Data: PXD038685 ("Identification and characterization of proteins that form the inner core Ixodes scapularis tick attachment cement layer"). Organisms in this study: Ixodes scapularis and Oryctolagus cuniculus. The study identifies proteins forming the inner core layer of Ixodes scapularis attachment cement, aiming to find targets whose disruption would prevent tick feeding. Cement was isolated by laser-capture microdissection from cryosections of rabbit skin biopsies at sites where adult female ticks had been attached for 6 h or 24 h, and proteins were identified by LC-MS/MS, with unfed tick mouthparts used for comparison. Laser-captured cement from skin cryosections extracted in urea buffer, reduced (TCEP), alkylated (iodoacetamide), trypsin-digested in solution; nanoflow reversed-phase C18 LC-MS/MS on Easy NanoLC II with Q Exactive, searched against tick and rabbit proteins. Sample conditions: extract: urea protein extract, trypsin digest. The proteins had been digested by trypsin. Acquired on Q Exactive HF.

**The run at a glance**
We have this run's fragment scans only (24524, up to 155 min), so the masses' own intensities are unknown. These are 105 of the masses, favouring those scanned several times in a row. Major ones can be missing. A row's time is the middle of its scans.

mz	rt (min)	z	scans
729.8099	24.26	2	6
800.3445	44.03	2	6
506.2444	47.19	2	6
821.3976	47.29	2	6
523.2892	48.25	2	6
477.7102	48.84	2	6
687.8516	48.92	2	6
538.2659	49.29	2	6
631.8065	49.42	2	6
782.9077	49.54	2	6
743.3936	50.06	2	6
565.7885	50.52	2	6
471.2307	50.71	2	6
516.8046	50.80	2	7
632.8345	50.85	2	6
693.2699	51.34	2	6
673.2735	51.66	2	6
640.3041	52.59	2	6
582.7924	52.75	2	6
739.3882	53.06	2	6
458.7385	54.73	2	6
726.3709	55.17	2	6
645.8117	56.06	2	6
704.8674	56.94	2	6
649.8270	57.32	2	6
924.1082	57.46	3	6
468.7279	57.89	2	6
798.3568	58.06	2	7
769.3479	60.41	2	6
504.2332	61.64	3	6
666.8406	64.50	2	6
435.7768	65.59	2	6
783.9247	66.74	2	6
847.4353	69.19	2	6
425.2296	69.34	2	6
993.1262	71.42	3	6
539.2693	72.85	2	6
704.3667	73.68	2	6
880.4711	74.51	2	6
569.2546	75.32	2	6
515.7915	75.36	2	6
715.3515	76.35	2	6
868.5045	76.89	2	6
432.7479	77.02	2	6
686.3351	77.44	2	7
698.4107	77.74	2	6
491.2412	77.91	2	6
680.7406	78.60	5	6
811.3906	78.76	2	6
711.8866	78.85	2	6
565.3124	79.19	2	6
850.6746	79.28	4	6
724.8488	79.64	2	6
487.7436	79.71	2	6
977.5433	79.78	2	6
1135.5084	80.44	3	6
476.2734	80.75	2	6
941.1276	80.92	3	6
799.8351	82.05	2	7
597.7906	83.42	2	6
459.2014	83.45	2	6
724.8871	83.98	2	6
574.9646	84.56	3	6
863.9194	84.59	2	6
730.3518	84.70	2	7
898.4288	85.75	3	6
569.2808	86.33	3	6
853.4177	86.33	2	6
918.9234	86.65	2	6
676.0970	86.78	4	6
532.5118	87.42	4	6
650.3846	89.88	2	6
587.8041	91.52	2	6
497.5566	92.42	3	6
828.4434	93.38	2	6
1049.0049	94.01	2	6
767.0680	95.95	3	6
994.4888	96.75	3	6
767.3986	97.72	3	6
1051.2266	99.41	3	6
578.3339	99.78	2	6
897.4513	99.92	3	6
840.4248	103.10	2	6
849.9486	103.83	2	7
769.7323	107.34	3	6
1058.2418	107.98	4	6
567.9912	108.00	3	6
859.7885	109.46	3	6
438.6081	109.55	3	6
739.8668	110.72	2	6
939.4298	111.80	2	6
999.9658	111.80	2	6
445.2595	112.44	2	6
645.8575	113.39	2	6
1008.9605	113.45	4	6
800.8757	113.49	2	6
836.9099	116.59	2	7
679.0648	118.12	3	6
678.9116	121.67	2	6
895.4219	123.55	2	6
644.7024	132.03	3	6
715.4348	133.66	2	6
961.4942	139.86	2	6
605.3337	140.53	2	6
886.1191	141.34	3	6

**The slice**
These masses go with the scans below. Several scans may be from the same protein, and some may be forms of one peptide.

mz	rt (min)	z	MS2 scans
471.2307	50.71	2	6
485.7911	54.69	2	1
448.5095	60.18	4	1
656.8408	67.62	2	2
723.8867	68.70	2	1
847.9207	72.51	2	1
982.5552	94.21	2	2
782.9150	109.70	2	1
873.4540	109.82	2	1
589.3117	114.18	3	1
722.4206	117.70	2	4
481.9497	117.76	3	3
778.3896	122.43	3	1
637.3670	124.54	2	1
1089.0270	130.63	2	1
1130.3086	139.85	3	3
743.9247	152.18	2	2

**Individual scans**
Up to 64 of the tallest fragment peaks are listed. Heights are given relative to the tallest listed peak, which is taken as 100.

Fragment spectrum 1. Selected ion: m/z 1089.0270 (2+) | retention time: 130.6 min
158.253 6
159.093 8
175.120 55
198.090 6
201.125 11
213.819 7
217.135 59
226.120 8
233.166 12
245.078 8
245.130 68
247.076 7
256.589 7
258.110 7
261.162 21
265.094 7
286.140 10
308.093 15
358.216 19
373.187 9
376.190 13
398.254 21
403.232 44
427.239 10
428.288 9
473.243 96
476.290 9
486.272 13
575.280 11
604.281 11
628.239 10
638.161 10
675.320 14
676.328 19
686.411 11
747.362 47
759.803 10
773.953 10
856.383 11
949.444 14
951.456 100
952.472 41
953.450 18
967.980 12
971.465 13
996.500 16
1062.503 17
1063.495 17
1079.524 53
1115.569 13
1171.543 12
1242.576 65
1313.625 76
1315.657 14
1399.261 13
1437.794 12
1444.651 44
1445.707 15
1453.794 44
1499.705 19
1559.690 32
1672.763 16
Fragment ions: {"175.12": "y1", "403.23": "y3", "575.28": "y5", "676.33": "y6", "747.36": "y7", "951.46": "y9", "1079.52": "y10", "1242.58": "y11", "1313.63": "y12", "1444.65": "y13", "1559.69": "y14", "1672.76": "y15", "261.16": "b2", "358.22": "b3", "1062.50": "y10-17", "233.17": "a2", "217.14": "FP-28 internal", "245.13": "FP internal", "247.08": "DM internal", "286.14": "GDI internal", "376.19": "FLD internal", "473.24": "PFLD internal", "604.28": "PFLDM internal", "675.32": "PFLDMA internal"}
Candidate sequences:
  LFPFLDMAYQGFATGDIDR - 99%

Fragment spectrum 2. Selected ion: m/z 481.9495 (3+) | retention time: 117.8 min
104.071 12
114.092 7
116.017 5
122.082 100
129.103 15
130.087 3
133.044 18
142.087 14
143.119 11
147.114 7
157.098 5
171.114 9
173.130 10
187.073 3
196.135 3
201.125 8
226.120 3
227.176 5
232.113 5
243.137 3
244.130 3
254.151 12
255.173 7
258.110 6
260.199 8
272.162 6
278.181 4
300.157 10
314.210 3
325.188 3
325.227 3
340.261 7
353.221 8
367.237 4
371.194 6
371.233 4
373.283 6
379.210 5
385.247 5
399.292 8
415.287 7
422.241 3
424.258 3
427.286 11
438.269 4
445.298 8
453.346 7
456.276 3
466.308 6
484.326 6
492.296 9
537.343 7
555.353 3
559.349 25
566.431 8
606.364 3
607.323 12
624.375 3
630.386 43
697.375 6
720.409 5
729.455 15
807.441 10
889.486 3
Fragment ions: {"147.11": "y1", "260.20": "y2", "373.28": "y3", "559.35": "y5", "630.39": "y6", "729.46": "y7", "889.49": "y8", "171.11": "b2", "272.16": "b3", "371.23": "b4", "555.35": "b6", "129.10": "y1-18", "130.09": "y1-17", "254.15": "b3-18", "353.22": "b4-18", "466.31": "b5-18", "537.34": "b6-18", "697.38": "b7-18", "143.12": "a2", "258.11": "AGE internal", "300.16": "GEL internal", "314.21": "TVI internal", "371.19": "AGEL internal", "385.25": "ATVI internal", "133.04": "imm C(cam)"}
Candidate sequences:
  VATVIAC(cam)VAGELLK - 99%

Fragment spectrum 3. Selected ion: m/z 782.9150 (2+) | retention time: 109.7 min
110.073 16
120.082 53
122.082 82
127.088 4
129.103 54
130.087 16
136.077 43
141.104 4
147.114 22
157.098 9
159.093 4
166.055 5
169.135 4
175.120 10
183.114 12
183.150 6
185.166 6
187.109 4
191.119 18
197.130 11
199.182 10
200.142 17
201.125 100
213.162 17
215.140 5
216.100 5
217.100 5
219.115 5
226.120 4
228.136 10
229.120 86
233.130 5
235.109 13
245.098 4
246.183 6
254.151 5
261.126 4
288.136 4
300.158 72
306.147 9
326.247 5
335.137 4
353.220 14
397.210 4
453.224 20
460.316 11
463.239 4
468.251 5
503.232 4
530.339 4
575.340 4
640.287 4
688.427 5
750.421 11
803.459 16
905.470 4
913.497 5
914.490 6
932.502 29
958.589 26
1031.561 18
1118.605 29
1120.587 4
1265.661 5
Fragment ions: {"147.11": "y1", "246.18": "y2", "460.32": "y4", "575.34": "y5", "688.43": "y6", "803.46": "y7", "932.50": "y8", "1031.56": "y9", "1118.61": "y10", "1265.66": "y11", "229.12": "b2", "300.16": "b3", "129.10": "y1-18", "130.09": "y1-17", "914.49": "y8-18", "201.13": "a2", "185.17": "IV-28 internal", "187.11": "SV internal", "191.12": "AF-28 internal", "197.13": "TI-18 internal", "213.16": "IV internal", "215.14": "TI internal", "217.10": "FS-18 internal", "219.12": "AF internal", "235.11": "FS internal", "288.14": "AFS-18 internal", "306.15": "AFS internal", "120.08": "imm F"}
Candidate sequences:
  DIAFSVEDLDTIVK - 99%

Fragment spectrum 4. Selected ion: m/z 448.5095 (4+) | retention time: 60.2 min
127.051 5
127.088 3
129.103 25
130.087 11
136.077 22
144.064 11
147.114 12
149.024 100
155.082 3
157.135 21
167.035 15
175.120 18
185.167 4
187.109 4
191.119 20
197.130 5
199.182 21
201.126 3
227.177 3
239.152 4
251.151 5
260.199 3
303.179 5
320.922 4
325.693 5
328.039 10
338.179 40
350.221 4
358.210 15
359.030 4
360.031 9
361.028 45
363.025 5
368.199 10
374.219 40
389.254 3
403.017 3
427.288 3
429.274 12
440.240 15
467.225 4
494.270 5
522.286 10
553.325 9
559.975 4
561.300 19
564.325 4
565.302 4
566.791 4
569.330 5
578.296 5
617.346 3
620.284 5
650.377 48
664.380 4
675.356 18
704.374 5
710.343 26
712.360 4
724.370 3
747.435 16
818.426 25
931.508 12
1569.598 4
Fragment ions: {"175.12": "y1", "303.18": "y3", "440.24": "y4", "553.33": "y5", "650.38": "y6", "325.69": "y6(2+)", "747.44": "y7", "374.22": "y7(2+)", "522.29": "y14(3+)", "227.18": "b2", "199.18": "a2", "136.08": "imm Y"}
Candidate sequences:
  IIVRPTYSNPPLHGAR - 99%

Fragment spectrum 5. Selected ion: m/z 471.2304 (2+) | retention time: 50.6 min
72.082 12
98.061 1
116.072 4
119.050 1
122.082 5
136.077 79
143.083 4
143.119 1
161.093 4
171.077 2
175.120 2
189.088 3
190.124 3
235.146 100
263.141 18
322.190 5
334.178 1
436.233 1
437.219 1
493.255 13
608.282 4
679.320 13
Fragment ions: {"175.12": "y1", "322.19": "y2", "436.23": "y4", "493.26": "y5", "608.28": "y6", "679.32": "y7", "263.14": "b2", "334.18": "b3", "235.15": "a2", "72.08": "imm V", "136.08": "imm Y"}
Candidate sequences:
  YVADGGGFR - 99%

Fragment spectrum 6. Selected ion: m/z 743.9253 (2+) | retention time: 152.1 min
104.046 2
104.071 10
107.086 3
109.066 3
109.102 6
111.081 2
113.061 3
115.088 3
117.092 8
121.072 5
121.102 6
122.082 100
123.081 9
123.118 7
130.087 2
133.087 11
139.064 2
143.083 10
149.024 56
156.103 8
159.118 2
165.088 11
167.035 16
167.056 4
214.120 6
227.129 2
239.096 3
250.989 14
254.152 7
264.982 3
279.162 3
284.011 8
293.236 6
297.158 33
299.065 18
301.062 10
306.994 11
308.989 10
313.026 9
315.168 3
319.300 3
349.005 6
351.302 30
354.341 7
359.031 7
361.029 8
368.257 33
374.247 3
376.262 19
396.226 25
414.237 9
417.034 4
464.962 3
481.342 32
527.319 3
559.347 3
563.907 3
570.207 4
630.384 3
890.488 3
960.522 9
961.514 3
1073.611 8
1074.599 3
Against scan 2, this peptide measures about 43.01 Da heavier. Shared peaks include that scan's y5 and y6. Moved by the same mass: scan 2's b2 to 214.12, b3 to 315.17, b4 to 414.24.
Fragment ions: {"559.35": "y5", "630.38": "y6", "960.52": "y9", "1073.61": "y10", "143.08": "b1", "214.12": "b2", "315.17": "b3", "414.24": "b4", "527.32": "b5", "130.09": "y1-17", "297.16": "b3-18", "396.23": "b4-18", "115.09": "a1"}
Candidate sequences:
  (carb)-VATVIAC(cam)VAGELLK - 90%

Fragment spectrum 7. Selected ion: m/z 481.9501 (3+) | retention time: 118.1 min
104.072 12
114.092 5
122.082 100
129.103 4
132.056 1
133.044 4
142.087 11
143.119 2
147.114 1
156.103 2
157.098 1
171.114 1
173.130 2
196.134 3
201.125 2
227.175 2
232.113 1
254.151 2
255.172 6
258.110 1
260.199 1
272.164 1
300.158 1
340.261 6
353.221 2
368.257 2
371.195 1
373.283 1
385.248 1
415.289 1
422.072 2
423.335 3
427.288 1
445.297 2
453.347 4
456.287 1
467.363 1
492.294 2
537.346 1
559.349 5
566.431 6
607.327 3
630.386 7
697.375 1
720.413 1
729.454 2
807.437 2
Same precursor as scan 2 and at about the same time. Recurring here: that scan's b2, b3, y1, y2, y3, y5, y6 and y7.
Fragment ions: {"147.11": "y1", "260.20": "y2", "373.28": "y3", "559.35": "y5", "630.39": "y6", "729.45": "y7", "171.11": "b2", "272.16": "b3", "129.10": "y1-18", "254.15": "b3-18", "353.22": "b4-18", "537.35": "b6-18", "697.38": "b7-18", "143.12": "a2", "133.04": "imm C(cam)"}
Candidate sequences:
  VATVIAC(cam)VAGELLK - 90%

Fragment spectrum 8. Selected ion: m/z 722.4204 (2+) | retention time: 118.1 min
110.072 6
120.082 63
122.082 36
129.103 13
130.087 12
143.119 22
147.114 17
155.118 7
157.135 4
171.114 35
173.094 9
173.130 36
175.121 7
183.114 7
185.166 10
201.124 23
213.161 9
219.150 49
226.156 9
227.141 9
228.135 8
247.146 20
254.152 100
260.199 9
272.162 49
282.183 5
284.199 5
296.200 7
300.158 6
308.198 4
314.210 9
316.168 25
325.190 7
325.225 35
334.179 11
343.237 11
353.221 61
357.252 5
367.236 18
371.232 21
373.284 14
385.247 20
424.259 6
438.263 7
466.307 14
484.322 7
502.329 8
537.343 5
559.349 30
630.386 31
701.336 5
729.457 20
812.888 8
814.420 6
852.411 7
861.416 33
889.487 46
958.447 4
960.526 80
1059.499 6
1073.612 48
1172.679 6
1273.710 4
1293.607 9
The same neutral mass as scan 2, at another charge and at about the same time. Recurring here: that scan's b4, y1, y2, y3, y5, y6, y7 and y8.
Fragment ions: {"147.11": "y1", "260.20": "y2", "373.28": "y3", "502.33": "y4", "559.35": "y5", "630.39": "y6", "729.46": "y7", "889.49": "y8", "960.53": "y9", "1073.61": "y10", "1172.68": "y11", "171.11": "b2", "272.16": "b3", "371.23": "b4", "129.10": "y1-18", "130.09": "y1-17", "254.15": "b3-18", "353.22": "b4-18", "466.31": "b5-18", "537.34": "b6-18", "143.12": "a2", "343.24": "a4", "173.09": "AT internal", "173.13": "TV-28 internal", "183.11": "TV-18 internal", "185.17": "VI-28 internal", "201.12": "TV internal", "213.16": "VI internal", "228.14": "VAG internal", "284.20": "VIA internal", "296.20": "TVI-18 internal", "300.16": "GEL internal", "314.21": "TVI internal", "385.25": "ATVI internal"}
Candidate sequences:
  VATVIAC(cam)VAGELLK - 99%
Looks chimeric with: FVSLPPFSPHTFSC(cam)LFER (3+), giving y1 175.12, b2 247.15, b3 334.18, y7 958.45, y8 1059.50, y10 1293.61

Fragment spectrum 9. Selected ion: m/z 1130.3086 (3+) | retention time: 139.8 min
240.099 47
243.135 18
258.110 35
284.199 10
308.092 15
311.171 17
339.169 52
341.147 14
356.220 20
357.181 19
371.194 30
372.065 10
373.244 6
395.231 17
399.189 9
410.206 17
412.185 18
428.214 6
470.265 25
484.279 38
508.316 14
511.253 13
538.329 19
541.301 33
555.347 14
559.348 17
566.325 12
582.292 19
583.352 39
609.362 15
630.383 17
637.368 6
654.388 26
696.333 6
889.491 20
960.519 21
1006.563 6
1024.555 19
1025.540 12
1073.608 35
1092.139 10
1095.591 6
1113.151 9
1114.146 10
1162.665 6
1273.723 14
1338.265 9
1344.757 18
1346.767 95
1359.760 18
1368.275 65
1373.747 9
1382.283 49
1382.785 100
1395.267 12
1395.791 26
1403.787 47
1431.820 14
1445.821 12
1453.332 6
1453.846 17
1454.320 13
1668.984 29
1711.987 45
Fragment ions: {"559.35": "y5", "630.38": "y6", "889.49": "y8", "960.52": "y9", "1073.61": "y10", "1273.72": "y12", "637.37": "y12(2+)", "1344.76": "y13", "1711.99": "y16", "1113.15": "y21(2+)", "1162.67": "y22(2+)", "1368.28": "y26(2+)", "1403.79": "y27(2+)", "1453.33": "y28(2+)", "356.22": "b3", "484.28": "b4", "583.35": "b5", "654.39": "b6", "1359.76": "y26-17(2+)", "1395.27": "y27-17(2+)", "566.33": "b5-17", "240.10": "AGE-18 internal", "258.11": "AGE internal", "284.20": "VIA internal", "339.17": "EQV-18 internal", "341.15": "PNE internal", "357.18": "EQV internal", "371.19": "IEQ internal", "412.19": "APNE internal", "428.21": "EQVA internal", "470.27": "IEQV internal", "511.25": "PNEAV internal", "582.29": "PNEAVA internal", "1453.85": "y28(2+) isotope"}
Candidate sequences:
  LIEQVAPNEAVANSLKPK(carb)VATVIAC(cam)VAGELLK - 25%
  LIEQVAPNEAVANSLK(carb)PKVATVIAC(cam)VAGELLK - 10%
  anything else - 65%
The peaks do not settle the modification site.

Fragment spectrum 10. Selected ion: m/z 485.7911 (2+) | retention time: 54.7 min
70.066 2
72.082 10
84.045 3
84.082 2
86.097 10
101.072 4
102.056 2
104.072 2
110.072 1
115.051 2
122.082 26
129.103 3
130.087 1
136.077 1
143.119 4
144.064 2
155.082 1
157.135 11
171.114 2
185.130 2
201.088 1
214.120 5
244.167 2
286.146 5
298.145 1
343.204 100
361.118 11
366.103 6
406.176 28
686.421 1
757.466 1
Fragment ions: {"244.17": "y2", "686.42": "y6", "757.47": "y7", "115.05": "b1", "214.12": "b2", "129.10": "y1-18", "130.09": "y1-17", "70.07": "imm P", "72.08": "imm V", "84.08": "imm K-17", "86.10": "imm L/I"}
Candidate sequences:
  (carb)-AVANSLKPK - 40%
  anything else - 60%

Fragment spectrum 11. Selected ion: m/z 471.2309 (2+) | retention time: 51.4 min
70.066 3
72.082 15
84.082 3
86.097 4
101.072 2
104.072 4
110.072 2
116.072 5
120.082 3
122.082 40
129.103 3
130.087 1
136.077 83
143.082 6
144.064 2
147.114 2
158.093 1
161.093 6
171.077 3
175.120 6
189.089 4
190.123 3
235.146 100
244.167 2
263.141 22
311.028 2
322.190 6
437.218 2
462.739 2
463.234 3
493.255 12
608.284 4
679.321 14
Same precursor as scan 5. Shared peaks include scan 5's b2, y1, y2, y5, y6 and y7.
Fragment ions: {"175.12": "y1", "322.19": "y2", "493.26": "y5", "608.28": "y6", "679.32": "y7", "263.14": "b2", "158.09": "y1-17", "235.15": "a2", "72.08": "imm V", "120.08": "imm F", "136.08": "imm Y"}
Candidate sequences:
  YVADGGGFR - 99%

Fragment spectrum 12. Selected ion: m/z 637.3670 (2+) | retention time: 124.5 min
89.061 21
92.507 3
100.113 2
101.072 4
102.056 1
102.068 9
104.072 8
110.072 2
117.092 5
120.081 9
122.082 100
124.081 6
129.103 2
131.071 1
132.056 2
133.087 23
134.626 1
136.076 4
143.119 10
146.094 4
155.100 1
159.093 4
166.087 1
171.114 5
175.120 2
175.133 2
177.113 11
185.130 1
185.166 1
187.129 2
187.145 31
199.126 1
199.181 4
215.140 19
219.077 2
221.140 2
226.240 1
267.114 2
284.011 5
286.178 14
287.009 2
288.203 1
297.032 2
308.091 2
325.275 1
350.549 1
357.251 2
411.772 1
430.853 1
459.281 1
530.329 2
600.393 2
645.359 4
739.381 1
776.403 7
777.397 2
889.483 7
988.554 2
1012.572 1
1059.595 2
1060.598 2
Fragment ions: {"175.12": "y1", "288.20": "y2", "530.33": "y4", "645.36": "y5", "776.40": "y6", "889.48": "y7", "988.55": "y8", "1059.60": "y9", "215.14": "b2", "286.18": "b3", "187.15": "a2", "102.06": "imm E", "1060.60": "y9 isotope"}
Candidate sequences:
  TLAVLMDEILR - 99%

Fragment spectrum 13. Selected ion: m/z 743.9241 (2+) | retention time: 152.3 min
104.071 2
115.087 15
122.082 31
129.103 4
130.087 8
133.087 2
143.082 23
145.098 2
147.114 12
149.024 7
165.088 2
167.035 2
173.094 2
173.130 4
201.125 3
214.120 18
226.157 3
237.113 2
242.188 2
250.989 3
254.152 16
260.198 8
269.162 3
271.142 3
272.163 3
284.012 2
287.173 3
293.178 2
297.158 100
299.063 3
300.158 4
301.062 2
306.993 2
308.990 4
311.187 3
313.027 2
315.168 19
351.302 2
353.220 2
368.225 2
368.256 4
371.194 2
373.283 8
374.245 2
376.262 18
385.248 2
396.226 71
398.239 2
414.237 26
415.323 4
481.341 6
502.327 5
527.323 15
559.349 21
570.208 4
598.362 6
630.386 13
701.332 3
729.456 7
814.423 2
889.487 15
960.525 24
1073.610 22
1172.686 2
Same precursor as scan 6 and at about the same time. Shared peaks include that scan's b2, b3, b4, b5, y5, y6, y9 and y10.
Fragment ions: {"147.11": "y1", "260.20": "y2", "373.28": "y3", "502.33": "y4", "559.35": "y5", "630.39": "y6", "729.46": "y7", "889.49": "y8", "960.53": "y9", "1073.61": "y10", "1172.69": "y11", "143.08": "b1", "214.12": "b2", "315.17": "b3", "414.24": "b4", "527.32": "b5", "598.36": "b6", "129.10": "y1-18", "130.09": "y1-17", "242.19": "y2-18", "297.16": "b3-18", "396.23": "b4-18", "115.09": "a1", "287.17": "a3", "145.10": "AT-28 internal", "173.09": "AT internal", "173.13": "TV-28 internal", "201.13": "TV internal", "254.15": "ATV-18 internal", "272.16": "ATV internal", "300.16": "GEL internal", "371.19": "AGEL internal", "385.25": "ATVI internal"}
Candidate sequences:
  (carb)-VATVIAC(cam)VAGELLK - 90%

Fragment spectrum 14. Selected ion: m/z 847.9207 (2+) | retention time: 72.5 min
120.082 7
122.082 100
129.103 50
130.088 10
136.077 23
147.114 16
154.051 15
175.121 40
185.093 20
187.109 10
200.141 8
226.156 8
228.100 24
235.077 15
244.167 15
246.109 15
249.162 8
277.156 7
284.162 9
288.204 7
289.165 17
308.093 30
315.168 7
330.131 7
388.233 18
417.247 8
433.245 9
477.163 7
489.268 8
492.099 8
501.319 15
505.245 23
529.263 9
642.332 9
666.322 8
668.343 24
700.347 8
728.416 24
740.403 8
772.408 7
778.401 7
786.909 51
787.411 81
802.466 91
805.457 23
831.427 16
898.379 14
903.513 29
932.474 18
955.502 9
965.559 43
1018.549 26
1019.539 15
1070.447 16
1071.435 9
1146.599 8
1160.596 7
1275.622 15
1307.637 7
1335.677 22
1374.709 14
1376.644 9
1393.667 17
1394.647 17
Fragment ions: {"175.12": "y1", "289.17": "y2", "388.23": "y3", "501.32": "y4", "802.47": "y7", "903.51": "y8", "1018.55": "y9", "1146.60": "y10", "1393.67": "y12", "1376.64": "y12-17", "185.09": "b2-18", "284.16": "b3-18", "120.08": "imm F"}
Candidate sequences:
  TTVSC(cam)QDTPGFIVNR - 99%

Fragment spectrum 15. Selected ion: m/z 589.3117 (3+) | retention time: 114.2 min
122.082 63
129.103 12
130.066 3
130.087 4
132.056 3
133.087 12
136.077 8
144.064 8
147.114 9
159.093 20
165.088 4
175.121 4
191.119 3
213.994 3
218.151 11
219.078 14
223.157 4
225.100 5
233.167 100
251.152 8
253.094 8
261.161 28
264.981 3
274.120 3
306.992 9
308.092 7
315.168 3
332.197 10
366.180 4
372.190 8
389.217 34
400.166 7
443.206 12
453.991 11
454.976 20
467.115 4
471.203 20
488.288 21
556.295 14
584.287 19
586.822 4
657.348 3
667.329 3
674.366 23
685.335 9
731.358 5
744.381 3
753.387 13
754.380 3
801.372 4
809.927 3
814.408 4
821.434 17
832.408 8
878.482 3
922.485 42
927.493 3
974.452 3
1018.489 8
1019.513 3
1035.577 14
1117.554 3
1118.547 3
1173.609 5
Fragment ions: {"147.11": "y1", "218.15": "y2", "389.22": "y4", "488.29": "y5", "674.37": "y6", "821.43": "y7", "922.49": "y8", "1035.58": "y9", "586.82": "y10(2+)", "753.39": "y13(2+)", "809.93": "y14(2+)", "261.16": "b2", "332.20": "b3", "731.36": "b6", "366.18": "b6(2+)", "129.10": "y1-18", "130.09": "y1-17", "315.17": "y3-17", "372.19": "y4-17", "657.35": "y6-17", "744.38": "y13-18(2+)", "233.17": "a2", "223.16": "HI-28 internal", "225.10": "DH-28 internal", "251.15": "HI internal", "253.09": "DH internal", "400.17": "FDH internal", "471.20": "AFDH internal", "159.09": "imm W"}
Candidate sequences:
  FLAFDHITFWVGNAK - 99%

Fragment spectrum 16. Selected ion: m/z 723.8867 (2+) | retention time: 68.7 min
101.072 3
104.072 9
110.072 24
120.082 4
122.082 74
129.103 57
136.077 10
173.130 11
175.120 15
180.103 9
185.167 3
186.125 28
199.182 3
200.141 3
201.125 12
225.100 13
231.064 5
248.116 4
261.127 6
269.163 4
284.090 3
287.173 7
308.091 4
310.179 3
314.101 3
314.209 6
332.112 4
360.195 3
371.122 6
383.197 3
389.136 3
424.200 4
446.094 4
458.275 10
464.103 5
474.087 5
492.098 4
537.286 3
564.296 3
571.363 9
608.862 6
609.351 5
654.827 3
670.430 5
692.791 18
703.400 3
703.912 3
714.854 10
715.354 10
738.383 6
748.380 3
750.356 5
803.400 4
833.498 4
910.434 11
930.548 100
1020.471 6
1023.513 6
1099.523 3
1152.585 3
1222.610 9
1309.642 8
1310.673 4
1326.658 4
Fragment ions: {"175.12": "y1", "458.28": "y4", "571.36": "y5", "670.43": "y6", "833.50": "y7", "930.55": "y8", "608.86": "y11(2+)", "231.06": "b2", "332.11": "b3", "389.14": "b4", "314.10": "b3-18", "371.12": "b4-18", "269.16": "TGK-18 internal", "287.17": "TGK internal", "360.20": "PYV internal", "136.08": "imm Y"}
Candidate sequences:
  DDTGKPYVLPSVR - 99%
Looks chimeric with: HSAQIGDESFSIR (2+), giving b2 225.10, b4 424.20, b5 537.29, y6 738.38, y8 910.43, y11 1222.61, y12 1309.64

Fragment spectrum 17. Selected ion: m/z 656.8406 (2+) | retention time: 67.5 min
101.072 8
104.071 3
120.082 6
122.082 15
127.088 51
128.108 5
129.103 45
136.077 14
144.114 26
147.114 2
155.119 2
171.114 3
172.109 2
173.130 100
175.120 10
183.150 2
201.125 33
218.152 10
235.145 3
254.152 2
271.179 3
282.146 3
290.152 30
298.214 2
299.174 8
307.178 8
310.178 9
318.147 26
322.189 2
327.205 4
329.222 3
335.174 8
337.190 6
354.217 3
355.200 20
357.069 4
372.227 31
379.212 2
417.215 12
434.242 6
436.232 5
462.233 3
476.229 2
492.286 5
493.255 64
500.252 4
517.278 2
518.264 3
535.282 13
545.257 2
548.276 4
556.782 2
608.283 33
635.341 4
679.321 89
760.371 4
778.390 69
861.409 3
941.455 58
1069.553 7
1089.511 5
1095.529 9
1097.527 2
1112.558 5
Compared with scan 11, this peptide measures about 371.22 Da heavier. The peaks in common include scan 11's y1, y2, y5, y6 and y7.
Fragment ions: {"175.12": "y1", "322.19": "y2", "379.21": "y3", "436.23": "y4", "493.26": "y5", "608.28": "y6", "679.32": "y7", "778.39": "y8", "941.46": "y9", "1112.56": "y10", "556.78": "y10(2+)", "201.13": "b2", "372.23": "b3", "476.23": "y5-17", "1095.53": "y10-17", "354.22": "b3-18", "355.20": "b3-17", "517.28": "b4-18", "518.26": "b4-17", "173.13": "a2", "171.11": "VA internal", "271.18": "VK(carb) internal", "307.18": "K(carb)Y-28 internal", "335.17": "K(carb)Y internal", "434.24": "VK(carb)Y internal", "120.08": "imm F", "136.08": "imm Y"}
Candidate sequences:
  TVK(carb)YVADGGGFR - 90%

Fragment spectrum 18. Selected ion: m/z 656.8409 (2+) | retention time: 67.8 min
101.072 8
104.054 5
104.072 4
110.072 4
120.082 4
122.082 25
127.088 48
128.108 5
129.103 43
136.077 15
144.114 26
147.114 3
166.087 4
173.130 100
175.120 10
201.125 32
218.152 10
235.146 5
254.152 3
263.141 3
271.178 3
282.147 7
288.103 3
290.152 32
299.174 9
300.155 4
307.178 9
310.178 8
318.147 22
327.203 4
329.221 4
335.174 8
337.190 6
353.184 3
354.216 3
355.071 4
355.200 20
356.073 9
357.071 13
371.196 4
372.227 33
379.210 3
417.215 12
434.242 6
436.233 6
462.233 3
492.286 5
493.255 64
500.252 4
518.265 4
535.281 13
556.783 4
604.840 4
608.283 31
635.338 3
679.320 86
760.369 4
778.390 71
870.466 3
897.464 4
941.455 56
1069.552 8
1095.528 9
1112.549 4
Same precursor as scan 17 and at about the same time. Recurring here: scan 17's y4, y5, y6, y7, y8, y9, y10 and y10(2+).
Fragment ions: {"175.12": "y1", "379.21": "y3", "436.23": "y4", "493.26": "y5", "608.28": "y6", "679.32": "y7", "778.39": "y8", "941.46": "y9", "1112.55": "y10", "556.78": "y10(2+)", "201.13": "b2", "372.23": "b3", "1095.53": "y10-17", "354.22": "b3-18", "355.20": "b3-17", "518.27": "b4-17", "173.13": "a2", "235.15": "YV-28 internal", "263.14": "YV internal", "271.18": "VK(carb) internal", "307.18": "K(carb)Y-28 internal", "335.17": "K(carb)Y internal", "434.24": "VK(carb)Y internal", "120.08": "imm F", "136.08": "imm Y"}
Candidate sequences:
  TVK(carb)YVADGGGFR - 90%

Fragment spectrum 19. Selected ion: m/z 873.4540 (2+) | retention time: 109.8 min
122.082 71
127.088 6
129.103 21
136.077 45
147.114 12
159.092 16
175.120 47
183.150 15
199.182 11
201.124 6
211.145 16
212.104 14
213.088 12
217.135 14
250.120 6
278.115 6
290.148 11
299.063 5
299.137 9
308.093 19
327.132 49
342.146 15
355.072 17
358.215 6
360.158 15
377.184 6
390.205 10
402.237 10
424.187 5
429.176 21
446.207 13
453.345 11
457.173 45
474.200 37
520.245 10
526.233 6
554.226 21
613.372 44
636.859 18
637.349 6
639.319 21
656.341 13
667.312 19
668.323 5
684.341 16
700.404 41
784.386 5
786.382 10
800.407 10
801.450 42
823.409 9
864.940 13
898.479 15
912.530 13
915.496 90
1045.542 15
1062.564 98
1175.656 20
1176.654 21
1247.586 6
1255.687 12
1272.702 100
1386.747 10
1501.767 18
Fragment ions: {"175.12": "y1", "290.15": "y2", "613.37": "y5", "700.40": "y6", "801.45": "y7", "915.50": "y8", "1062.56": "y9", "1175.66": "y10", "1272.70": "y11", "636.86": "y11(2+)", "1386.75": "y12", "1501.77": "y13", "360.16": "b3", "474.20": "b4", "684.34": "b6", "1045.54": "y9-17", "1255.69": "y11-17", "342.15": "b3-18", "457.17": "b4-17", "554.23": "b5-17", "667.31": "b6-17", "217.14": "a2", "446.21": "a4", "656.34": "a6", "864.94": "precursor-17(2+)", "183.15": "PL-28 internal", "211.15": "PL internal", "212.10": "NP internal", "213.09": "PD internal", "327.13": "PDN internal", "358.22": "PLF internal", "424.19": "PDNP internal", "1176.65": "y10 isotope"}
Candidate sequences:
  FPDNPLFNTSPLLDR - 99%

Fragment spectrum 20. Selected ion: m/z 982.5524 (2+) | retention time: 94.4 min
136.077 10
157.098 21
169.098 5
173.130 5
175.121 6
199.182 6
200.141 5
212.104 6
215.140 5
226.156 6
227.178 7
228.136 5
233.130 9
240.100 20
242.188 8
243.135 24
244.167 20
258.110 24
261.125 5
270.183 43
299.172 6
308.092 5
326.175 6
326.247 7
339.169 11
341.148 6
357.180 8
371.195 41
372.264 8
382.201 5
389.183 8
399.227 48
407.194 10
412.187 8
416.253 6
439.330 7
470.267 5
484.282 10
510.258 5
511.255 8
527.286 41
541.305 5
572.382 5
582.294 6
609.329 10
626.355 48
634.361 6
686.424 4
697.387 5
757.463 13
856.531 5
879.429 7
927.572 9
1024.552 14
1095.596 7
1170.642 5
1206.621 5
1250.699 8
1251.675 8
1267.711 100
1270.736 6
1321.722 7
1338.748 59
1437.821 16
Fragment ions: {"244.17": "y2", "372.26": "y3", "572.38": "y5", "686.42": "y6", "757.46": "y7", "856.53": "y8", "927.57": "y9", "1267.71": "y12", "634.36": "y12(2+)", "1338.75": "y13", "1437.82": "y14", "157.10": "b1", "270.18": "b2", "399.23": "b3", "527.29": "b4", "626.36": "b5", "697.39": "b6", "226.16": "y2-18", "1321.72": "y13-17", "510.26": "b4-17", "609.33": "b5-17", "242.19": "a2", "169.10": "AP internal", "200.14": "QV-28 internal", "212.10": "PN internal", "215.14": "IE-28 internal", "228.14": "QV internal", "240.10": "EQ-18 internal", "243.14": "IE internal", "258.11": "EQ internal", "299.17": "QVA internal", "339.17": "EQV-18 internal", "341.15": "PNE internal", "357.18": "EQV internal", "371.20": "IEQ internal", "412.19": "APNE internal", "470.27": "IEQV internal", "511.26": "PNEAV internal", "582.29": "PNEAVA internal"}
Candidate sequences:
  (carb)-LIEQVAPNEAVANSLKPK - 85%
  anything else - 15%

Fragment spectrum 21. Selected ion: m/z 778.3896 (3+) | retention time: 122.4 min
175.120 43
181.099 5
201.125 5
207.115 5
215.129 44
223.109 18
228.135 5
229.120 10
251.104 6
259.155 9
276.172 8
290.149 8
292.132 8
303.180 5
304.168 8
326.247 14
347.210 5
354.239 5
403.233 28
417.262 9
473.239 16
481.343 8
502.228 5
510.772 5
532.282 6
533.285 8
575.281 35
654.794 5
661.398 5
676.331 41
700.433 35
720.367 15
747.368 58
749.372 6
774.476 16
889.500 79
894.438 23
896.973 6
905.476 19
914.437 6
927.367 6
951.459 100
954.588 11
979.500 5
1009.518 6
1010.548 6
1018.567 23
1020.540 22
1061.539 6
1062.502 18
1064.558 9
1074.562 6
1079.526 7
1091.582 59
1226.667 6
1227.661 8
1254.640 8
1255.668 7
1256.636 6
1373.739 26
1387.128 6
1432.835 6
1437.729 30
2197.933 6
Relative to scan 1, the neutral mass is about 156.11 Da heavier. Shared peaks include scan 1's y1, y3, y5, y6, y7, y9 and y10. Moved by the same mass: that scan's b2 to 417.26 (b3 here).
Fragment ions: {"175.12": "y1", "290.15": "y2", "403.23": "y3", "575.28": "y5", "676.33": "y6", "747.37": "y7", "894.44": "y8", "951.46": "y9", "1079.53": "y10", "417.26": "b3", "774.48": "b6", "889.50": "b7", "1020.54": "b8", "510.77": "b8(2+)", "1091.58": "b9", "1254.64": "b10", "720.37": "b12(2+)", "1062.50": "y10-17", "1074.56": "b9-17", "201.13": "LD-28 internal", "229.12": "LD internal", "292.13": "YQ internal", "473.24": "PFLD internal"}
Candidate sequences:
  RLFPFLDMAYQGFATGDIDR - 99%

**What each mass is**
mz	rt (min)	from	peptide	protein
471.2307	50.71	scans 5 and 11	YVADGGGFR	Cuticular protein, putative (B7PWU2)
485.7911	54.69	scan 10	(carb)-AVANSLKPK (only a guess)	Secreted salivary gland peptide, putative (B7PBF3), if the peptide is right
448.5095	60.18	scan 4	IIVRPTYSNPPLHGAR	Aspartate aminotransferase, mitochondrial (A0A4D5RQE5)
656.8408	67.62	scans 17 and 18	TVK(carb)YVADGGGFR	Cuticular protein, putative (B7PWU2)
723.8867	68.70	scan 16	DDTGKPYVLPSVR	Aspartate aminotransferase, mitochondrial (A0A4D5RQE5)
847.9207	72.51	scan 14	TTVSC(cam)QDTPGFIVNR	Putative 3-hydroxyacyl-coa dehydrogenase (A0A4D5S2F2)
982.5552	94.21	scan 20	(carb)-LIEQVAPNEAVANSLKPK	Secreted salivary gland peptide, putative (B7PBF3)
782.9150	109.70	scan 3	DIAFSVEDLDTIVK	4-hydroxyphenylpyruvate dioxygenase (A0A4D5RLH7)
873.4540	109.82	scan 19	FPDNPLFNTSPLLDR	Putative 3-hydroxyacyl-coa dehydrogenase (A0A4D5S2F2)
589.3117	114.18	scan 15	FLAFDHITFWVGNAK	4-hydroxyphenylpyruvate dioxygenase (A0A4D5RLH7)
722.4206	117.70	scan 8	VATVIAC(cam)VAGELLK	Secreted salivary gland peptide, putative (B7PBF3)
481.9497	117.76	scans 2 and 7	VATVIAC(cam)VAGELLK	Secreted salivary gland peptide, putative (B7PBF3)
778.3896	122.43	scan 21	RLFPFLDMAYQGFATGDIDR	Aspartate aminotransferase, mitochondrial (A0A4D5RQE5)
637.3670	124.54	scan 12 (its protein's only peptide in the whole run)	TLAVLMDEILR	Dimeric dihydrodiol dehydrogenase, putative (B7PJ28) (rests on one peptide)
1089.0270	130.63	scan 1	LFPFLDMAYQGFATGDIDR	Aspartate aminotransferase, mitochondrial (A0A4D5RQE5)
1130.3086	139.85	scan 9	LIEQVAPNEAVANSLKPK(carb)VATVIAC(cam)VAGELLK (only a guess)	Secreted salivary gland peptide, putative (B7PBF3), if the peptide is right
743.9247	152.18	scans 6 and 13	(carb)-VATVIAC(cam)VAGELLK	Secreted salivary gland peptide, putative (B7PBF3)

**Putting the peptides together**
- Scans 1, 4, 16 and 21: 4 peptides of Aspartate aminotransferase, mitochondrial (A0A4D5RQE5). These scans cover residues 66-78, 234-253 and 307-322 of its 427 residues.
- Scans 2, 6, 7, 8, 13 and 20: 2 peptides of Secreted salivary gland peptide, putative (IscW_ISCW003124, B7PBF3). These scans cover residues 130-161 of its 167 residues. Scans 9 and 10 may belong here too.
- Scans 3 and 15: 2 peptides of 4-hydroxyphenylpyruvate dioxygenase (A0A4D5RLH7). These scans cover residues 45-59 and 124-137 of its 410 residues.
- Scans 5, 11, 17 and 18: 2 peptides of Cuticular protein, putative (IscW_ISCW019775, B7PWU2). These scans cover residues 23-34 of its 94 residues.
- Scans 14 and 19: 2 peptides of Putative 3-hydroxyacyl-coa dehydrogenase (A0A4D5S2F2). These scans cover residues 227-241 and 301-315 of its 336 residues.